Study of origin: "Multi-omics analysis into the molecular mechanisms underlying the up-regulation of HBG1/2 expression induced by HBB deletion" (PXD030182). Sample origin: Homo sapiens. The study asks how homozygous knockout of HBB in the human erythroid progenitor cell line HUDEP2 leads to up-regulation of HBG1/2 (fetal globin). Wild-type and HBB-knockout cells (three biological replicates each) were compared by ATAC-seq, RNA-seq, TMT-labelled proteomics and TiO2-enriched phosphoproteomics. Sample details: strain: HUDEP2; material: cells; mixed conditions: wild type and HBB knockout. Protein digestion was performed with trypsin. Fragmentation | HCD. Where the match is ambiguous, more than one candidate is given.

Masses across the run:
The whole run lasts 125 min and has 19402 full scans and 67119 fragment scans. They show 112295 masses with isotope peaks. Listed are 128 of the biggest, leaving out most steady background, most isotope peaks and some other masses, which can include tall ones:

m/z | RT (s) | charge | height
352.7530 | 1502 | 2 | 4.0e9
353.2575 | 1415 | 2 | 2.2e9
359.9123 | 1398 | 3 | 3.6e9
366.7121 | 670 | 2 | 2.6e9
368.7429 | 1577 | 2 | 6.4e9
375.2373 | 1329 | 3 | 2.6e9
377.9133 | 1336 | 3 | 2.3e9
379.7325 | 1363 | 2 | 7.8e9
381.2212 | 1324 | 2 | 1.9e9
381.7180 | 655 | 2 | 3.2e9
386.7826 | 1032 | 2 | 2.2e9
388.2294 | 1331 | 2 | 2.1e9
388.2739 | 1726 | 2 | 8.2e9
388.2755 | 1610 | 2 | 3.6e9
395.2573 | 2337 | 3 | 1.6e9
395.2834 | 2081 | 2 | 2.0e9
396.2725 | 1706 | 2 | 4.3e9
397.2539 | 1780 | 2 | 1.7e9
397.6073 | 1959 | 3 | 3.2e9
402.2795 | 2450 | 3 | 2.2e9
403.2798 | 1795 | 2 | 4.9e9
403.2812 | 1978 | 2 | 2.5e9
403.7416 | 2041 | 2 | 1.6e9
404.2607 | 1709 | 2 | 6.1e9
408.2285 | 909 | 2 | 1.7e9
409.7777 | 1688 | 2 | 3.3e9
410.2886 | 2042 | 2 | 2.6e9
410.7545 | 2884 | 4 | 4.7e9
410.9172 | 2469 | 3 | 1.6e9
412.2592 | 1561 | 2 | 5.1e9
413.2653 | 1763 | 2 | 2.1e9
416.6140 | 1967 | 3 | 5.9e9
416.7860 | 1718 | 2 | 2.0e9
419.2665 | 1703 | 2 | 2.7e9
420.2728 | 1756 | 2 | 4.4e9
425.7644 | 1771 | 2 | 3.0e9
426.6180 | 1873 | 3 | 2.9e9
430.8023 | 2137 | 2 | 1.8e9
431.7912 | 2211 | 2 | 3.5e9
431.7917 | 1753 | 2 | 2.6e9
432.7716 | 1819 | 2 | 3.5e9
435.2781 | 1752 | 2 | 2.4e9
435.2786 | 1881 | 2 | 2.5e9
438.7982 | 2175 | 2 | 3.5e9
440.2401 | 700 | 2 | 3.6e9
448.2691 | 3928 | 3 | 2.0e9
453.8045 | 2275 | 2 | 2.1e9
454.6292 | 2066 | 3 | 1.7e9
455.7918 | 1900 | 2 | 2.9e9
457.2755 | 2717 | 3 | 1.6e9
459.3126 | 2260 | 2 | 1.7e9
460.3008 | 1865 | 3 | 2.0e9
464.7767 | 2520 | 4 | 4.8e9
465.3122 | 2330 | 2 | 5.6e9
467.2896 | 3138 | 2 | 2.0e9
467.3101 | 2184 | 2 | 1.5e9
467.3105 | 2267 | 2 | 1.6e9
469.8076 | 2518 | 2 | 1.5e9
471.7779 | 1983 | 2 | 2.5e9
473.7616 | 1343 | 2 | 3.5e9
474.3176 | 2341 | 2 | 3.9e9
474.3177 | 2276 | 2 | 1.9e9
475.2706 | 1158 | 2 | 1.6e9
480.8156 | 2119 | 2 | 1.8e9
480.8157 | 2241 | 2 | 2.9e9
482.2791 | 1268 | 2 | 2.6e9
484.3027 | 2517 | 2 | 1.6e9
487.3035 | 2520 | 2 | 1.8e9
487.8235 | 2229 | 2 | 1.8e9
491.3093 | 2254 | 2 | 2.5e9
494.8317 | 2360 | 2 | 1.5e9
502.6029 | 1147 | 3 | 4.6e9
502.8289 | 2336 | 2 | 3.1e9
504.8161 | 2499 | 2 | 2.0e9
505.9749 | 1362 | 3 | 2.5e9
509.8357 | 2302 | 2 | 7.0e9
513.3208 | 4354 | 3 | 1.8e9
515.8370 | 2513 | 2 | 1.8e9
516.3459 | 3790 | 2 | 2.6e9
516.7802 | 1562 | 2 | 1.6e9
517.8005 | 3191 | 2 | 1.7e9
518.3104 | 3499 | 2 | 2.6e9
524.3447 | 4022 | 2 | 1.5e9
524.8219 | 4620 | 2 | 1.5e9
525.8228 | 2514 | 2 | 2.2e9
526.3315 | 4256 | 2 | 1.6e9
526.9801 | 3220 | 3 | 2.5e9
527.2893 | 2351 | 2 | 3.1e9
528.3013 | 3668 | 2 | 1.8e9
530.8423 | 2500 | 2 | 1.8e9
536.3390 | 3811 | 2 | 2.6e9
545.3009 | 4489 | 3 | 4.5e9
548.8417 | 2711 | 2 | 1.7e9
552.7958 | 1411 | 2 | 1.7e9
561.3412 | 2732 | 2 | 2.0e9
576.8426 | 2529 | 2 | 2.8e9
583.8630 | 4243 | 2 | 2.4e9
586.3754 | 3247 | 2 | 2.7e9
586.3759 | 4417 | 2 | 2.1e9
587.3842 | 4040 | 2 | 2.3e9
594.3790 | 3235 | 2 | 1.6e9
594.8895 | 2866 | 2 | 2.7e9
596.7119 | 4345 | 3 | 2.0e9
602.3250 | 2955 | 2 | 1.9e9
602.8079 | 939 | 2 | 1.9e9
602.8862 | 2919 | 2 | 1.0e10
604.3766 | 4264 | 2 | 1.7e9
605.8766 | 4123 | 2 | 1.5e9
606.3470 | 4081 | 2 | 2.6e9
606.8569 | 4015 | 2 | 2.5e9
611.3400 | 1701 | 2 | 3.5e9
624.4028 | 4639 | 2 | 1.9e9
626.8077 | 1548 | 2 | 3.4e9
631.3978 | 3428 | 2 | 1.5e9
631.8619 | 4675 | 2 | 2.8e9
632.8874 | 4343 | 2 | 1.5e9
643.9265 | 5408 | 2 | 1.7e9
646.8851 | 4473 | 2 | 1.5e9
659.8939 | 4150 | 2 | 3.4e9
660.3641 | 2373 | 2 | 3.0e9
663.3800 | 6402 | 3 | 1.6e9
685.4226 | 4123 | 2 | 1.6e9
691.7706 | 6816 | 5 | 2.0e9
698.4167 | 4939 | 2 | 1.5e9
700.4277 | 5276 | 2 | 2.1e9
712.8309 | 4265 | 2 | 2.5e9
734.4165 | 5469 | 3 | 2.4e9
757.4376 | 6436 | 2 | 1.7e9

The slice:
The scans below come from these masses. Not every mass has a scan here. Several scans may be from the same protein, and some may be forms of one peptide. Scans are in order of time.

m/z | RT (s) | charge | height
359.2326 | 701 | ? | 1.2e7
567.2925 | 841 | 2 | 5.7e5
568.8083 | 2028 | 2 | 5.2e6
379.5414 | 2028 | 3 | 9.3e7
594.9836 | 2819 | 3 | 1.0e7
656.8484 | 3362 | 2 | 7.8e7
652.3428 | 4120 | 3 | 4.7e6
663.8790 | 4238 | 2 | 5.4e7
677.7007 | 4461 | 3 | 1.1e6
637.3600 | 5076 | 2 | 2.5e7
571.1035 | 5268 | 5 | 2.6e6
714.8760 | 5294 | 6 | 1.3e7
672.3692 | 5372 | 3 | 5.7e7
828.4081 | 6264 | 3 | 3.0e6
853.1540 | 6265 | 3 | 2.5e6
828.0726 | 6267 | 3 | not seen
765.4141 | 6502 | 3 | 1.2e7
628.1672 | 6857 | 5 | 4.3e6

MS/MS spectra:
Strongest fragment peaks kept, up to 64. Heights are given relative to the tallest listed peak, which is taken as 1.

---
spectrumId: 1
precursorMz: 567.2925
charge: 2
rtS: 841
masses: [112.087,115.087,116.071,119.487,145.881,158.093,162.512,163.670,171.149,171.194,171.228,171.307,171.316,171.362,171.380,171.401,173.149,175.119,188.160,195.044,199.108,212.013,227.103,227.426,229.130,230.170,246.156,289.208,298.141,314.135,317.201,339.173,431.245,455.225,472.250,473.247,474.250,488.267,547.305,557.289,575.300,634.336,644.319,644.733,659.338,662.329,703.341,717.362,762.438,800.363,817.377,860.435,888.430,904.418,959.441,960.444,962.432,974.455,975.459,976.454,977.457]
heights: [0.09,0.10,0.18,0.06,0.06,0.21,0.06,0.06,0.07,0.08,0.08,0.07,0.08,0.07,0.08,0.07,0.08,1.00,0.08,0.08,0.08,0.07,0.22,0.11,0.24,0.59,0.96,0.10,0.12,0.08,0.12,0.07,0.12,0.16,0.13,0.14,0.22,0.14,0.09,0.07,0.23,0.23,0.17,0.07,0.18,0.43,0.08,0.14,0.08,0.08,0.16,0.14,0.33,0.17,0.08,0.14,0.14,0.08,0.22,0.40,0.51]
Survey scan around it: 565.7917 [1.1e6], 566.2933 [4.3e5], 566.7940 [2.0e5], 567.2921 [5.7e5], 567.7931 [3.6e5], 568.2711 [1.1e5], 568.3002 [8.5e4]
Matched peaks: 175.119 is y1+; 246.156 is y2+; 472.250 is y4+; 703.341 is y7+; 817.377 is y8+; 317.201 is b1+; 431.245 is b2+; 488.267 is b3+; 575.300 is b4+; 662.329 is b5+; 888.430 is b7+; 158.093 is y1-NH3+; 229.130 is y2-NH3+; 455.225 is y4-NH3+; 800.363 is y8-NH3+; 557.289 is b4-H2O+; 644.319 is b5-H2O+; 289.208 is a1+; 547.305 is a4+; 634.336 is a5+; 860.435 is a7+; 199.108 is internal PE-CO; 227.103 is internal PE; 298.141 is internal PEA; 314.135 is internal SPE; 112.087 is imm. R-NH3; 230.170 is intact tag
Candidates, best first:
1) (tmt)-SNGSSPEAR (99%)
From: Tripartite motif-containing protein 29 (TRIM29, Q14134)

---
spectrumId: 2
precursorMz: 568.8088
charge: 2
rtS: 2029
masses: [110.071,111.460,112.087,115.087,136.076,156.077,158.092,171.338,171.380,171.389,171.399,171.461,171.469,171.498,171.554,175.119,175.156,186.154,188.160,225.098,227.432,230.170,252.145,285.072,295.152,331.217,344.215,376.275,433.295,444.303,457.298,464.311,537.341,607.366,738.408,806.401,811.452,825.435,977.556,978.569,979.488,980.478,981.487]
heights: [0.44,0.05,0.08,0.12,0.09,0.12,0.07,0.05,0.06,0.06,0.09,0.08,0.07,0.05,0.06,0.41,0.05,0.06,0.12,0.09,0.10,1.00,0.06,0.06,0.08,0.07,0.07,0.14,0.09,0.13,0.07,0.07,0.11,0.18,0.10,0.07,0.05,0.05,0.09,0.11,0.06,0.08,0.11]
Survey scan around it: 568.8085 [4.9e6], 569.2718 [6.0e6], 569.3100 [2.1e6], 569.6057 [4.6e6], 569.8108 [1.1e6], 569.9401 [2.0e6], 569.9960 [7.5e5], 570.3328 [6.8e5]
Matched peaks: 175.119 is y1+; 806.401 is y6+; 331.217 is b1+; 444.303 is b2+; 607.366 is b3+; 738.408 is b4+; 825.435 is b5+; 158.092 is y1-NH3+; 295.152 is y2-NH3+; 110.071 is imm. H; 112.087 is imm. R-NH3; 136.076 is imm. Y; 230.170 is intact tag
Candidates, best first:
1) (tmt)-TLYMSHR (98%)
From: Extended synaptotagmin-1 (ESYT1, Q9BSJ8)

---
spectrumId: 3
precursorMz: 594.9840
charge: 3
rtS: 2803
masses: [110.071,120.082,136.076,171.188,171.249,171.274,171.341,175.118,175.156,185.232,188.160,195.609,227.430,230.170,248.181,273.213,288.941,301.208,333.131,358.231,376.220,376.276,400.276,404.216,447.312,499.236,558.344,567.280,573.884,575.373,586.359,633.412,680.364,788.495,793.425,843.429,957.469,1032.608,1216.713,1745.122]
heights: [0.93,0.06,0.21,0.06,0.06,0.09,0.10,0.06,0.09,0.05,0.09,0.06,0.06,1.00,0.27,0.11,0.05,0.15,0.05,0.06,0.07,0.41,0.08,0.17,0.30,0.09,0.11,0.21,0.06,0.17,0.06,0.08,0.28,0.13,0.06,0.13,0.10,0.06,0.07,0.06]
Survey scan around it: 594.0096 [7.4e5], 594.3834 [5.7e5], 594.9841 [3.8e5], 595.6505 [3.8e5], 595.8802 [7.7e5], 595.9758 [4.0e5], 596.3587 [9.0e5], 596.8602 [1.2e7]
Matched peaks: 376.276 is y1+; 447.312 is y2+; 575.373 is y3+; 404.216 is b1+; 567.280 is b2+; 680.364 is b3+; 843.429 is b4+; 957.469 is b5+; 558.344 is y3-NH3+; 376.220 is a1+; 110.071 is imm. H; 136.076 is imm. Y; 230.170 is intact tag
Candidates, best first:
1) [+229.1629]-C[+71.0371]YLYNNHQAK[+229.1629] (90%)
From: N-alpha-acetyltransferase 35, NatC auxiliary subunit (NAA35, Q5VZE5)

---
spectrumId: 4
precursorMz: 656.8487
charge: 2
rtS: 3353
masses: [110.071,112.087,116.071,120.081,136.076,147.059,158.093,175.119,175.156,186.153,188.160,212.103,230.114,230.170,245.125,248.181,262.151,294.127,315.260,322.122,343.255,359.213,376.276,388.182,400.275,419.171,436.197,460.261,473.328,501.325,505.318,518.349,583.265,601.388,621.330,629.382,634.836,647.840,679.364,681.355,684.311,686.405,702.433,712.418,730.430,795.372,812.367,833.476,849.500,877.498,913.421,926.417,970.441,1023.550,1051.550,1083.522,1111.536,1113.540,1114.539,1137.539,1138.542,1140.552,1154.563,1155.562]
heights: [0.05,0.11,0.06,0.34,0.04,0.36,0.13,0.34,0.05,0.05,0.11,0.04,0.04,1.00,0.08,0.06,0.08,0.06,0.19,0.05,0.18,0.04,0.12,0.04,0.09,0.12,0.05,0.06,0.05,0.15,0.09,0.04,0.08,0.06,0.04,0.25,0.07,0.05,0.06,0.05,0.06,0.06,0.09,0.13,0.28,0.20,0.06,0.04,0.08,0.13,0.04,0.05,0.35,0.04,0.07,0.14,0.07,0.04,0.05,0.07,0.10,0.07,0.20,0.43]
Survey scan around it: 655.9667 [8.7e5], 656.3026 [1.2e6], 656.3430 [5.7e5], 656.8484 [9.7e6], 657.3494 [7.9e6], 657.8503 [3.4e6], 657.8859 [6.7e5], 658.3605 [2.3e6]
Matched peaks: 175.119 is y1+; 262.151 is y2+; 436.197 is y3+; 583.265 is y4+; 684.311 is y5+; 812.367 is y6+; 913.421 is y7+; 970.441 is y8+; 343.255 is b1+; 400.275 is b2+; 501.325 is b3+; 629.382 is b4+; 730.430 is b5+; 877.498 is b6+; 1051.550 is b7+; 158.093 is y1-NH3+; 245.125 is y2-NH3+; 419.171 is y3-NH3+; 712.418 is b5-H2O+; 315.260 is a1+; 473.328 is a3+; 601.388 is a4+; 702.433 is a5+; 849.500 is a6+; 1023.550 is a7+; 647.840 is prec-H2O++; 212.103 is internal TQ-H2O; 230.114 is internal TQ; 294.127 is internal FC[+71.0371]-CO; 322.122 is internal FC[+71.0371]; 388.182 is internal GTQT; 112.087 is imm. R-NH3; 120.081 is imm. F; 230.170 is intact tag
Candidates, best first:
1) [+229.1629]-LGTQTFC[+71.0371]SR (90%)
From: Extended synaptotagmin-1 (ESYT1, Q9BSJ8)

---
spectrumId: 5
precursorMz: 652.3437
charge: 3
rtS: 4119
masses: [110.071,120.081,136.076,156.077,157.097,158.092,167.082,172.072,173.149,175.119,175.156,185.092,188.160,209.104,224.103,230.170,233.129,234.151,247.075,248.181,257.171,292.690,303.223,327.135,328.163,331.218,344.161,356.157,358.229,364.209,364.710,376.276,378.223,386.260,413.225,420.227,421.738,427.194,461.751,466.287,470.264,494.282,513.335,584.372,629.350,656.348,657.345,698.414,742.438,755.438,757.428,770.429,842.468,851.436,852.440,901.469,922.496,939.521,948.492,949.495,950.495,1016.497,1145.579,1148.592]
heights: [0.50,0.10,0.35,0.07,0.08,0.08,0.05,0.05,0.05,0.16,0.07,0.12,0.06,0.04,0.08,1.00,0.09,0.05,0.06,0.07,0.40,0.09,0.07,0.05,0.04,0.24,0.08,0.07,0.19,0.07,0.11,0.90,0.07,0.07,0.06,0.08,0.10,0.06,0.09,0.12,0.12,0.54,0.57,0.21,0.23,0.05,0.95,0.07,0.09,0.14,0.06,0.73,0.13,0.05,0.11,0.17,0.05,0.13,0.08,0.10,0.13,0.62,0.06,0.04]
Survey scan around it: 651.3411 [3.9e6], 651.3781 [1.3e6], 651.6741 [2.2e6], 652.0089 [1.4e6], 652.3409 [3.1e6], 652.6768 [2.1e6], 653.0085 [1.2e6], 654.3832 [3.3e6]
Matched peaks: 376.276 is y1+; 513.335 is y2+; 257.171 is y2++; 584.372 is y3+; 292.690 is y3++; 698.414 is y4+; 755.438 is y5+; 378.223 is y5++; 842.468 is y6+; 421.738 is y6++; 939.521 is y7+; 470.264 is y7++; 331.218 is b1+; 494.282 is b2+; 657.345 is b3+; 770.429 is b4+; 901.469 is b5+; 1016.497 is b6+; 413.225 is y6-NH3++; 922.496 is y7-NH3+; 461.751 is y7-NH3++; 303.223 is a1+; 466.287 is a2+; 629.350 is a3+; 742.438 is a4+; 157.097 is internal PS-CO; 167.082 is internal PS-H2O; 172.072 is internal GN; 185.092 is internal PS; 209.104 is internal AH; 247.075 is internal MD; 327.135 is internal YY; 356.157 is internal PSGN; 427.194 is internal PSGNA; 110.071 is imm. H; 136.076 is imm. Y; 230.170 is intact tag
Candidates, best first:
1) (tmt)-TYYLMDPSGNAHK(tmt) (99%)
From: 3-phosphoinositide-dependent protein kinase 1 (PDPK1, O15530)

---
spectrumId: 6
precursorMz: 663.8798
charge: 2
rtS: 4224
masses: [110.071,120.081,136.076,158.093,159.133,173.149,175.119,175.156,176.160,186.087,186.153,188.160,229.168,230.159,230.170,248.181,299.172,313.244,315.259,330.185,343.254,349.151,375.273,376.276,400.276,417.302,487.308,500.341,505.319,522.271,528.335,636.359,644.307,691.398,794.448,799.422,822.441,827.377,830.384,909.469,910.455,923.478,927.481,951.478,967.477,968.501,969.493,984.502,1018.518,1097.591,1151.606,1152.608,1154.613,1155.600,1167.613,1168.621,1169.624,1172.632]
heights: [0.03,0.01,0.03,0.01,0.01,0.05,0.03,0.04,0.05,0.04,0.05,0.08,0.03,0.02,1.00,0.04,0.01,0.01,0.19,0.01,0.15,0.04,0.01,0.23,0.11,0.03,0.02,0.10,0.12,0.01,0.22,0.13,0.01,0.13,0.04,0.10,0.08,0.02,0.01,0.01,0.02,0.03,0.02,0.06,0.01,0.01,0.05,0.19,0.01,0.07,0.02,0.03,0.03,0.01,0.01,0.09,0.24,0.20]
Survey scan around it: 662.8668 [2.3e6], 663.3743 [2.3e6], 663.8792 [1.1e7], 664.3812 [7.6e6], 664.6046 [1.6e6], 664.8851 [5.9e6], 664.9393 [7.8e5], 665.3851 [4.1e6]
Matched peaks: 376.276 is y1+; 505.319 is y2+; 636.359 is y3+; 799.422 is y4+; 927.481 is y5+; 984.502 is y6+; 343.254 is b1+; 400.276 is b2+; 528.335 is b3+; 691.398 is b4+; 822.441 is b5+; 951.478 is b6+; 487.308 is y2-H2O+; 909.469 is y5-H2O+; 910.455 is y5-NH3+; 967.477 is y6-NH3+; 315.259 is a1+; 500.341 is a3+; 794.448 is a5+; 158.093 is internal GQ-CO; 186.087 is internal GQ; 349.151 is internal GQY; 136.076 is imm. Y; 230.170 is intact tag
Candidates, best first:
1) (tmt)-LGQYMEK(tmt) (99%)
From: Extended synaptotagmin-1 (ESYT1, Q9BSJ8)

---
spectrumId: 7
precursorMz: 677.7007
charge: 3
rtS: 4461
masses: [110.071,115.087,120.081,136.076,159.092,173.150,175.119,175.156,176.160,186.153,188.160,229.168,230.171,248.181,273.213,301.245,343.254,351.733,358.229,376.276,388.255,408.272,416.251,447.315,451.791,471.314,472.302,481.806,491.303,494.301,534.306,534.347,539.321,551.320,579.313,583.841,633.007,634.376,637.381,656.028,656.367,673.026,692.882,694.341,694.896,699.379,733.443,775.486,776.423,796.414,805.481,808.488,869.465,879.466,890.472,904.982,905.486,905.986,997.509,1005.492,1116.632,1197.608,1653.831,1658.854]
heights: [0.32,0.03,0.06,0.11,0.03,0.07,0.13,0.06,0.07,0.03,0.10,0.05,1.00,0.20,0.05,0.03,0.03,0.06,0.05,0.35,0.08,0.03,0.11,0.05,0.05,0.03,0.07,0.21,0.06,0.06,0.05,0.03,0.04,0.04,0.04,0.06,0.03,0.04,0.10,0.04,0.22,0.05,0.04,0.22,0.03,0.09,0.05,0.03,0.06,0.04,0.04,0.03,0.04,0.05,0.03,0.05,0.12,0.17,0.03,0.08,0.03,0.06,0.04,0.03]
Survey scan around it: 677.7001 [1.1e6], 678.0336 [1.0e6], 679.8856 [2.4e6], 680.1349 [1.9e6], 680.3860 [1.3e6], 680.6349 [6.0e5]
Matched peaks: 376.276 is y1+; 491.303 is y2+; 481.806 is y4++; 539.321 is y5++; 416.251 is b1+; 579.313 is b2+; 694.341 is b3+; 1005.492 is b6-CH4SO+; 388.255 is a1+; 551.320 is a2+; 656.367 is prec-CH4SO+++; 136.076 is imm. Y; 159.092 is imm. W; 230.171 is intact tag
Candidates, best first:
1) (tmt)-WYDLM(ox)DNK(tmt)DK(tmt) (99%)
From: Extended synaptotagmin-1 (ESYT1, Q9BSJ8)

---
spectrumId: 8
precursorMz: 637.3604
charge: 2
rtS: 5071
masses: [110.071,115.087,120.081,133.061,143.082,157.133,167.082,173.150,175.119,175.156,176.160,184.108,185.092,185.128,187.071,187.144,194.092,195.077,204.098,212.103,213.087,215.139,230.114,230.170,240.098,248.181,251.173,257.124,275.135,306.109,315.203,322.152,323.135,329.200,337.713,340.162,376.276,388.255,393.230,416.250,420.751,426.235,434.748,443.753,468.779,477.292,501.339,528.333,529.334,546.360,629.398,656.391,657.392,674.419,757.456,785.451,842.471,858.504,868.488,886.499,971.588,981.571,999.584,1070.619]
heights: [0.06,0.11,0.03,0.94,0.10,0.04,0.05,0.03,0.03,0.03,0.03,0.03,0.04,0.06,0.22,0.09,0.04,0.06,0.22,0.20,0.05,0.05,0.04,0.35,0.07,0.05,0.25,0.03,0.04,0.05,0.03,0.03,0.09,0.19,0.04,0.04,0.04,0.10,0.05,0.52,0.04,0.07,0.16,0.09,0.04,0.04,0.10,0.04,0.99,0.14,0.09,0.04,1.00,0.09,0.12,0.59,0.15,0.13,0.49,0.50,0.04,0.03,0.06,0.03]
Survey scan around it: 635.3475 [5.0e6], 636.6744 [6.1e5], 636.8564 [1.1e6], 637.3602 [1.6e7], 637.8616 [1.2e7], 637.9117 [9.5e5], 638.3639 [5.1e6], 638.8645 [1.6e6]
Matched peaks: no ion series assigned
Candidates, best first: unknown

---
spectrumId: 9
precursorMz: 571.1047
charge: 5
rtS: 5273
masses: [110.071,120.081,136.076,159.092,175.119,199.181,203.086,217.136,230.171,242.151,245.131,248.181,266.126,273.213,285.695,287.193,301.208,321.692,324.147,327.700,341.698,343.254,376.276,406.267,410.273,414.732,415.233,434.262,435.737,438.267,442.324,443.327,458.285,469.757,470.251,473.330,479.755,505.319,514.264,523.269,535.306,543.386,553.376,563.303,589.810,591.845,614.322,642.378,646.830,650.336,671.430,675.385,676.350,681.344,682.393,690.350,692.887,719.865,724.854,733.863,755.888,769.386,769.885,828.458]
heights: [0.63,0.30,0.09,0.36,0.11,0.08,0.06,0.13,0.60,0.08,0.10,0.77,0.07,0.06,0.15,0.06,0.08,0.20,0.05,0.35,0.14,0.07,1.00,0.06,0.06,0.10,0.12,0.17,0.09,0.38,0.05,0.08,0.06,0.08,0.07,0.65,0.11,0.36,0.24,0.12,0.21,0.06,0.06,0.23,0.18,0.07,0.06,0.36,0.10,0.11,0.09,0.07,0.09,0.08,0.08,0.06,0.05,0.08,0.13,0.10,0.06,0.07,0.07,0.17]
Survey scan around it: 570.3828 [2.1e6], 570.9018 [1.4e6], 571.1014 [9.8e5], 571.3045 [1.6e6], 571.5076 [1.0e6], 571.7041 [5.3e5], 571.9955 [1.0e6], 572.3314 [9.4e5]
Matched peaks: 376.276 is y1+; 473.330 is y2+; 285.695 is y3++; 671.430 is y4+; 301.208 is b1+; 438.267 is b2+; 682.393 is b4+; 341.698 is b4++; 415.233 is b5++; 479.755 is b6++; 523.269 is b7++; 514.264 is b7-H2O++; 614.322 is b9-H2O++; 273.213 is a1+; 410.273 is a2+; 217.136 is internal PF-CO; 245.131 is internal PF; 266.126 is internal HQ; 110.071 is imm. H; 120.081 is imm. F; 159.092 is imm. W; 230.171 is intact tag
Candidates, best first:
1) (tmt)-AHPFFESVTWENLHQQTPPK(tmt) (99%)
From: 3-phosphoinositide-dependent protein kinase 1 (PDPK1, O15530) (or a close relative)

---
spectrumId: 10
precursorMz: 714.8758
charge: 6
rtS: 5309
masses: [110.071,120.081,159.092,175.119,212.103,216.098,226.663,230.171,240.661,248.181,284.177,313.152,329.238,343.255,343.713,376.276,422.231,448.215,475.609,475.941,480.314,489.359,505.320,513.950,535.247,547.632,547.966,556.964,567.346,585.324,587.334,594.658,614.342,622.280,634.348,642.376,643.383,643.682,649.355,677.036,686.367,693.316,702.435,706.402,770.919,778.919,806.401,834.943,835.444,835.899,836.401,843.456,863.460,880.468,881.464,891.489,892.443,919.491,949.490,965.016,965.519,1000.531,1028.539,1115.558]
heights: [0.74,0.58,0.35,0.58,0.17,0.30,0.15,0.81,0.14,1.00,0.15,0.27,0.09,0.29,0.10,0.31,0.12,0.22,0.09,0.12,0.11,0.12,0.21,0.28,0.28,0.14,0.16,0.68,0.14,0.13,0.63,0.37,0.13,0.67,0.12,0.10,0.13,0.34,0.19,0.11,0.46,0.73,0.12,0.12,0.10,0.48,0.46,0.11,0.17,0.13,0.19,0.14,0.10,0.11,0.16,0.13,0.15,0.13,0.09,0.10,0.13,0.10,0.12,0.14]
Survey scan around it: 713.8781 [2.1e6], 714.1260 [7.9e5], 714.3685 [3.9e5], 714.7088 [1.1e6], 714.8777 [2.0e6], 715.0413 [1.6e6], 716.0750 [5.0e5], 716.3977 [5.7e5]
Matched peaks: no ion series assigned
Candidates, best first: no reliable match

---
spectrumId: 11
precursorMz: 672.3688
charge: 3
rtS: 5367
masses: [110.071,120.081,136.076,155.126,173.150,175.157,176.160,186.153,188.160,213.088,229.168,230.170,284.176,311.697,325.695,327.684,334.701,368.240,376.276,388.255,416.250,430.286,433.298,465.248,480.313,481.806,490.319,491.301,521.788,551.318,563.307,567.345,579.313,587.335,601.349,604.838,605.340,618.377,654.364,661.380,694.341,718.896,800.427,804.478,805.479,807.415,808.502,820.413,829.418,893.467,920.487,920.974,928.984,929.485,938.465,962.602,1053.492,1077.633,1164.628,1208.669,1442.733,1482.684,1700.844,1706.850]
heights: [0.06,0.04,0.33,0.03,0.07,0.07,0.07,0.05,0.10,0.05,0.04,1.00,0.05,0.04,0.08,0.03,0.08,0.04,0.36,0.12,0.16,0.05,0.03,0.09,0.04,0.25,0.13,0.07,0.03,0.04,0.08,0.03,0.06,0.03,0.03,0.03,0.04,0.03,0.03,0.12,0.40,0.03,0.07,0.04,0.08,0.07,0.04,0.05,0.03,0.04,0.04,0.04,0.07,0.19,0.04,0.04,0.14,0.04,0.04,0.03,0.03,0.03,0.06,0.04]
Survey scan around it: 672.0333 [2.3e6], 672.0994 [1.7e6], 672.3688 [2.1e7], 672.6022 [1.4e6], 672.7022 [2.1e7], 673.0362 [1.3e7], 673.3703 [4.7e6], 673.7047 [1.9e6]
Compared with scan 7, this peptide measures about 16.00 Da lighter. Shared peaks include scan 7's b1+, b2+, b3+, y1+, y2+ and y4++.
Matched peaks: 376.276 is y1+; 491.301 is y2+; 962.602 is y4+; 481.806 is y4++; 1077.633 is y5+; 1208.669 is y6+; 604.838 is y6++; 661.380 is y7++; 718.896 is y8++; 800.427 is y9++; 416.250 is b1+; 579.313 is b2+; 694.341 is b3+; 938.465 is b5+; 1053.492 is b6+; 820.413 is b9++; 388.255 is a1+; 551.318 is a2+; 587.335 is internal DNK(tmt); 136.076 is imm. Y; 230.170 is intact tag; 605.340 is y6++ isotope
Candidates, best first:
1) (tmt)-WYDLMDNK(tmt)DK(tmt) (99%)
From: Extended synaptotagmin-1 (ESYT1, Q9BSJ8)

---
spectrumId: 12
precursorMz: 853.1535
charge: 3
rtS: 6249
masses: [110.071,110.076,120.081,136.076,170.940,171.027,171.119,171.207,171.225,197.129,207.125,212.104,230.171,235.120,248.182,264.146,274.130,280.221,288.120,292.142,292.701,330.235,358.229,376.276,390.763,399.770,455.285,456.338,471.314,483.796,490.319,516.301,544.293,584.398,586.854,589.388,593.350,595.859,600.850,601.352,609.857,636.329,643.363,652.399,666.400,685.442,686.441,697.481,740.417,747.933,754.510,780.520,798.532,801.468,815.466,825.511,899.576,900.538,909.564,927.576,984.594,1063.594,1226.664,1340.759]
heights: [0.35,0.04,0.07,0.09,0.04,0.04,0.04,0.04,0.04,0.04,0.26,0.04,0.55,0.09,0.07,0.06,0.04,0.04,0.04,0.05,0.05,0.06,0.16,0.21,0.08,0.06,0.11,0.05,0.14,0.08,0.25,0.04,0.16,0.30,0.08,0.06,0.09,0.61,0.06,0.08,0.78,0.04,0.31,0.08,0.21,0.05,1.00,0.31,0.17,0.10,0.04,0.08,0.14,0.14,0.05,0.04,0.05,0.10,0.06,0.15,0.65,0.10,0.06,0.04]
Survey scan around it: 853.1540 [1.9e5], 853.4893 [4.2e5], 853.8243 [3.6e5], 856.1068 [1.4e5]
Matched peaks: 376.276 is y1+; 490.319 is y2+; 589.388 is y3+; 686.441 is y4+; 801.468 is y5+; 900.538 is y6+; 1063.594 is y7+; 1226.664 is y8+; 358.229 is b1+; 471.314 is b2+; 584.398 is b3+; 697.481 is b4+; 798.532 is b5+; 927.576 is b6+; 984.594 is b7+; 609.857 is b9++; 666.400 is b10++; 747.933 is b11++; 780.520 is b5-H2O+; 909.564 is b6-H2O+; 600.850 is b9-H2O++; 330.235 is a1+; 899.576 is a6+; 197.129 is internal PV; 207.125 is internal PH-CO; 235.120 is internal PH; 288.120 is internal TEG; 292.142 is internal GPH; 110.071 is imm. H; 136.076 is imm. Y; 230.171 is intact tag; 601.352 is b9-H2O++ isotope
Candidates, best first:
1) (tmt)-QLLLTEGPHLYYVDPVNK(tmt) (99%)
From: 3-phosphoinositide-dependent protein kinase 1 (PDPK1, O15530)

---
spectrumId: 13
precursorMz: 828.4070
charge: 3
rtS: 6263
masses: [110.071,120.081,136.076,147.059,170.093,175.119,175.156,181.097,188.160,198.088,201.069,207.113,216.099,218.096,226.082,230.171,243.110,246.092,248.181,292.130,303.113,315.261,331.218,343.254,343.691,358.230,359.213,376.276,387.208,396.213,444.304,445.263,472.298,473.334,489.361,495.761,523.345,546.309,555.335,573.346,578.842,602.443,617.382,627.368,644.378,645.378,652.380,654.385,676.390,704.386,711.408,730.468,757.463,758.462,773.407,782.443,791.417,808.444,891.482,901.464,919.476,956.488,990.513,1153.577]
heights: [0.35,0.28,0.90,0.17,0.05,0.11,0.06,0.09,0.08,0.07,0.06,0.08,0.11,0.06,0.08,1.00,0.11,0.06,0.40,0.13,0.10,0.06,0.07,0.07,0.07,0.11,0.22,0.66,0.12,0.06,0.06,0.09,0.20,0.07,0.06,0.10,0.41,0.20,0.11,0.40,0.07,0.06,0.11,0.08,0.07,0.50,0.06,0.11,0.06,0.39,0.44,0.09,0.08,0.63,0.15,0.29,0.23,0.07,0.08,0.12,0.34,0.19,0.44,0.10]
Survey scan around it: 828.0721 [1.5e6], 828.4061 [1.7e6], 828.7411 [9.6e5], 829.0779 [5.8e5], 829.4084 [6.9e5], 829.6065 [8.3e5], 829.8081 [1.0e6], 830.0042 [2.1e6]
Matched peaks: 376.276 is y1+; 523.345 is y2+; 654.385 is y3+; 711.408 is y4+; 782.443 is y5+; 956.488 is y6+; 359.213 is b1+; 472.298 is b2+; 573.346 is b3+; 704.386 is b4+; 791.417 is b5+; 919.476 is b6+; 990.513 is b7+; 1153.577 is b8+; 555.335 is b3-H2O+; 773.407 is b5-H2O+; 901.464 is b6-H2O+; 331.218 is a1+; 444.304 is a2+; 676.390 is a4+; 891.482 is a6+; 198.088 is internal SQ-H2O; 216.099 is internal SQ; 218.096 is internal NM-CO; 243.110 is internal QN; 246.092 is internal NM; 292.130 is internal YQ; 303.113 is internal C[+71.0371]AG; 120.081 is imm. F; 136.076 is imm. Y; 230.171 is intact tag
Candidates, best first:
1) [+229.1629]-EITMSQAYQNMC[+71.0371]AGMFK[+229.1629] picked at isotope +1 (90%)
From: N-alpha-acetyltransferase 35, NatC auxiliary subunit (NAA35, Q5VZE5)

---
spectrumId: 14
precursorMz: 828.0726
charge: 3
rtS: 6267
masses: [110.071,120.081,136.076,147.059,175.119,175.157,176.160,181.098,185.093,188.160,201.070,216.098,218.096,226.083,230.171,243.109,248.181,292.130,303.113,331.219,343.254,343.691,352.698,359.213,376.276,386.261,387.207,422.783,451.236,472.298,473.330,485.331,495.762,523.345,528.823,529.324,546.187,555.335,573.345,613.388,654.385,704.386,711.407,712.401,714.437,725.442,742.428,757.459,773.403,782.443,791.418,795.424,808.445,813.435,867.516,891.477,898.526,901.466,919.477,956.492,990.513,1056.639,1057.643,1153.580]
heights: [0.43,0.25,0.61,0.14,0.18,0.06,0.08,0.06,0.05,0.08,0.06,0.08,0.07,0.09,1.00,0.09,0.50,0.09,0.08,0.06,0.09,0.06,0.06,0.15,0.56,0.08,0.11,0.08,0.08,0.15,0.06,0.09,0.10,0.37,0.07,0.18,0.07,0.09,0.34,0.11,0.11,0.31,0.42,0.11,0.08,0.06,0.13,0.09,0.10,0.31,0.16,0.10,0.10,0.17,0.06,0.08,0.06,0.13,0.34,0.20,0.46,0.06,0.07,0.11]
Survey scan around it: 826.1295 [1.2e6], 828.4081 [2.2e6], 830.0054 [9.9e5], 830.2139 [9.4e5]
Matched peaks: 376.276 is y1+; 523.345 is y2+; 654.385 is y3+; 711.407 is y4+; 782.443 is y5+; 956.492 is y6+; 359.213 is b1+; 472.298 is b2+; 573.345 is b3+; 704.386 is b4+; 791.418 is b5+; 919.477 is b6+; 990.513 is b7+; 1153.580 is b8+; 555.335 is b3-H2O+; 773.403 is b5-H2O+; 901.466 is b6-H2O+; 331.219 is a1+; 891.477 is a6+; 216.098 is internal SQ; 243.109 is internal QN; 292.130 is internal YQ; 303.113 is internal C[+71.0371]AG; 120.081 is imm. F; 136.076 is imm. Y; 230.171 is intact tag
Candidates, best first:
1) [+229.1629]-EITMSQAYQNMC[+71.0371]AGMFK[+229.1629] (90%)
From: N-alpha-acetyltransferase 35, NatC auxiliary subunit (NAA35, Q5VZE5)

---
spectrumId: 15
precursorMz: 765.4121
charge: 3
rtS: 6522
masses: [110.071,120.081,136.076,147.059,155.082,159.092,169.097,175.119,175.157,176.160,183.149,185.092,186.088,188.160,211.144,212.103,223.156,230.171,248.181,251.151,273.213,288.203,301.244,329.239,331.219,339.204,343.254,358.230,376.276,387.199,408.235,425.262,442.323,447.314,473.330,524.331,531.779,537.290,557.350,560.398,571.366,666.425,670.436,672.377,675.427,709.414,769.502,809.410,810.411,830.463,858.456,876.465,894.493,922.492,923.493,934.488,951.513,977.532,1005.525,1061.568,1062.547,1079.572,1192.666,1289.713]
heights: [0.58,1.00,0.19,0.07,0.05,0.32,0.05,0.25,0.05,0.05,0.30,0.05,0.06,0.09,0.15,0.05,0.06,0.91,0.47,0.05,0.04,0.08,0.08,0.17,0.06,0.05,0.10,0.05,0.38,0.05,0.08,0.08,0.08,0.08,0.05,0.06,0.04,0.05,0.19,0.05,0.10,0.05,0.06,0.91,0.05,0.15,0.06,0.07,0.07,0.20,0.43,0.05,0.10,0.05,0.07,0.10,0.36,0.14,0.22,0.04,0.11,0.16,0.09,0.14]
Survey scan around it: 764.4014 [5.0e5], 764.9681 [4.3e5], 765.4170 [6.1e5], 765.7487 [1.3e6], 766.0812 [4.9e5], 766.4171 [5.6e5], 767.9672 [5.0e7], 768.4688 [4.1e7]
Matched peaks: 175.119 is y1+; 288.203 is y2+; 425.262 is y3+; 524.331 is y4+; 709.414 is y6+; 894.493 is y8+; 951.513 is y9+; 1079.572 is y10+; 1192.666 is y11+; 1289.713 is y12+; 329.239 is b1+; 442.323 is b2+; 557.350 is b3+; 672.377 is b4+; 858.456 is b5+; 1005.525 is b6+; 408.235 is y3-NH3+; 934.488 is y9-NH3+; 1062.547 is y10-NH3+; 531.779 is y10-NH3++; 301.244 is a1+; 830.463 is a5+; 977.532 is a6+; 183.149 is internal PL-CO; 186.088 is internal QG; 211.144 is internal PL; 223.156 is internal HL-CO; 251.151 is internal HL; 339.204 is internal PLQ; 110.071 is imm. H; 120.081 is imm. F; 159.092 is imm. W; 230.171 is intact tag
Candidates, best first:
1) (tmt)-VLDDWFPLQGGQGQVHLR (99%)
From: Extended synaptotagmin-1 (ESYT1, Q9BSJ8)

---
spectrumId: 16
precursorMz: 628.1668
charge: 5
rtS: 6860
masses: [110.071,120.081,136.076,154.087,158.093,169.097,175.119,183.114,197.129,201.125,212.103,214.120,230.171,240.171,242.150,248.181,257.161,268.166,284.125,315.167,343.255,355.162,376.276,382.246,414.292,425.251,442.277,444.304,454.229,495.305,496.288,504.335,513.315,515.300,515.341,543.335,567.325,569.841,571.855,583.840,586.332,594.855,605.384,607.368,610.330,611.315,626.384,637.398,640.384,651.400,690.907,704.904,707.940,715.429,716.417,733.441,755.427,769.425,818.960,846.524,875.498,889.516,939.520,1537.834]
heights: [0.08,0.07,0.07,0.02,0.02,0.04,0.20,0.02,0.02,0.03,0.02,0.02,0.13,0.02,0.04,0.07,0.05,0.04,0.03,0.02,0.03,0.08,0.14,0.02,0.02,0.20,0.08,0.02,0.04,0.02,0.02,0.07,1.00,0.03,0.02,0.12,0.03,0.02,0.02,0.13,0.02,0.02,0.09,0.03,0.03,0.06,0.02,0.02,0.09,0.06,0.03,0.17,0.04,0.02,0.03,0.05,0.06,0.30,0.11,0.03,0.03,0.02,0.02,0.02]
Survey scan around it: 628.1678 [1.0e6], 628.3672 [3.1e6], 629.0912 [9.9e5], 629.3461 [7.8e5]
Matched peaks: 376.276 is y1+; 504.335 is y2+; 605.384 is y3+; 733.441 is y4+; 846.524 is y5+; 343.255 is b1+; 444.304 is b2+; 583.840 is b9++; 640.384 is b10++; 704.904 is b11++; 1537.834 is b12+; 769.425 is b12++; 818.960 is b13++; 875.498 is b14++; 715.429 is y4-H2O+; 716.417 is y4-NH3+; 315.167 is internal NSL; 230.171 is intact tag
Candidates, best first:
1) (tmt)-LTPRPTAAELEEVLQVNSLIQTQK(tmt) (99%)
From: Extended synaptotagmin-1 (ESYT1, Q9BSJ8)

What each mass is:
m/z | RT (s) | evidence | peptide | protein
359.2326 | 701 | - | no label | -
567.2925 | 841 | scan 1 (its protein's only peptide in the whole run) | (tmt)-SNGSSPEAR | TRIM29 (rests on one peptide)
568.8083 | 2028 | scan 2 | (tmt)-TLYMSHR | ESYT1
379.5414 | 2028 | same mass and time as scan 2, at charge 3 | (tmt)-TLYMSHR | ESYT1
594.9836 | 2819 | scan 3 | [+229.1629]-C[+71.0371]YLYNNHQAK[+229.1629] | NAA35
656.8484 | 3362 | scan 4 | [+229.1629]-LGTQTFC[+71.0371]SR | ESYT1
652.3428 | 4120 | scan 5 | (tmt)-TYYLMDPSGNAHK(tmt) | PDPK1
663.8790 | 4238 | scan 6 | (tmt)-LGQYMEK(tmt) | ESYT1
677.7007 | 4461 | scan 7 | (tmt)-WYDLM(ox)DNK(tmt)DK(tmt) | ESYT1
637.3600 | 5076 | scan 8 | no label | -
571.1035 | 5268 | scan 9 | (tmt)-AHPFFESVTWENLHQQTPPK(tmt) | PDPK1 (or a close relative)
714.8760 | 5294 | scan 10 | no label | -
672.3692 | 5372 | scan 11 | (tmt)-WYDLMDNK(tmt)DK(tmt) | ESYT1
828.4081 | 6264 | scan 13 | [+229.1629]-EITMSQAYQNMC[+71.0371]AGMFK[+229.1629] picked at isotope +1 | NAA35
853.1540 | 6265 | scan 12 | (tmt)-QLLLTEGPHLYYVDPVNK(tmt) | PDPK1
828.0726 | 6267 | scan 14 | [+229.1629]-EITMSQAYQNMC[+71.0371]AGMFK[+229.1629] | NAA35
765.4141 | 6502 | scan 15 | (tmt)-VLDDWFPLQGGQGQVHLR | ESYT1
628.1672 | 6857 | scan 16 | (tmt)-LTPRPTAAELEEVLQVNSLIQTQK(tmt) | ESYT1

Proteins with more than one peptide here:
- Scans 2, 4, 6, 7, 11, 15 and 16: 6 peptides of Extended synaptotagmin-1 (ESYT1, Q9BSJ8). These scans cover residues 119-125, 153-159, 364-372, 428-445, 768-791 and 1092-1101 of its 1104 residues.
- Scans 3, 13 and 14: 2 peptides of N-alpha-acetyltransferase 35, NatC auxiliary subunit (NAA35, Q5VZE5). These scans cover residues 409-418 and 575-591 of its 725 residues.
- Scans 5, 9 and 12: 3 peptides of 3-phosphoinositide-dependent protein kinase 1 (PDPK1, O15530). These scans cover residues 338-357, 475-492 and 522-534 of its 556 residues. 1 of the peptides could also come from a close relative.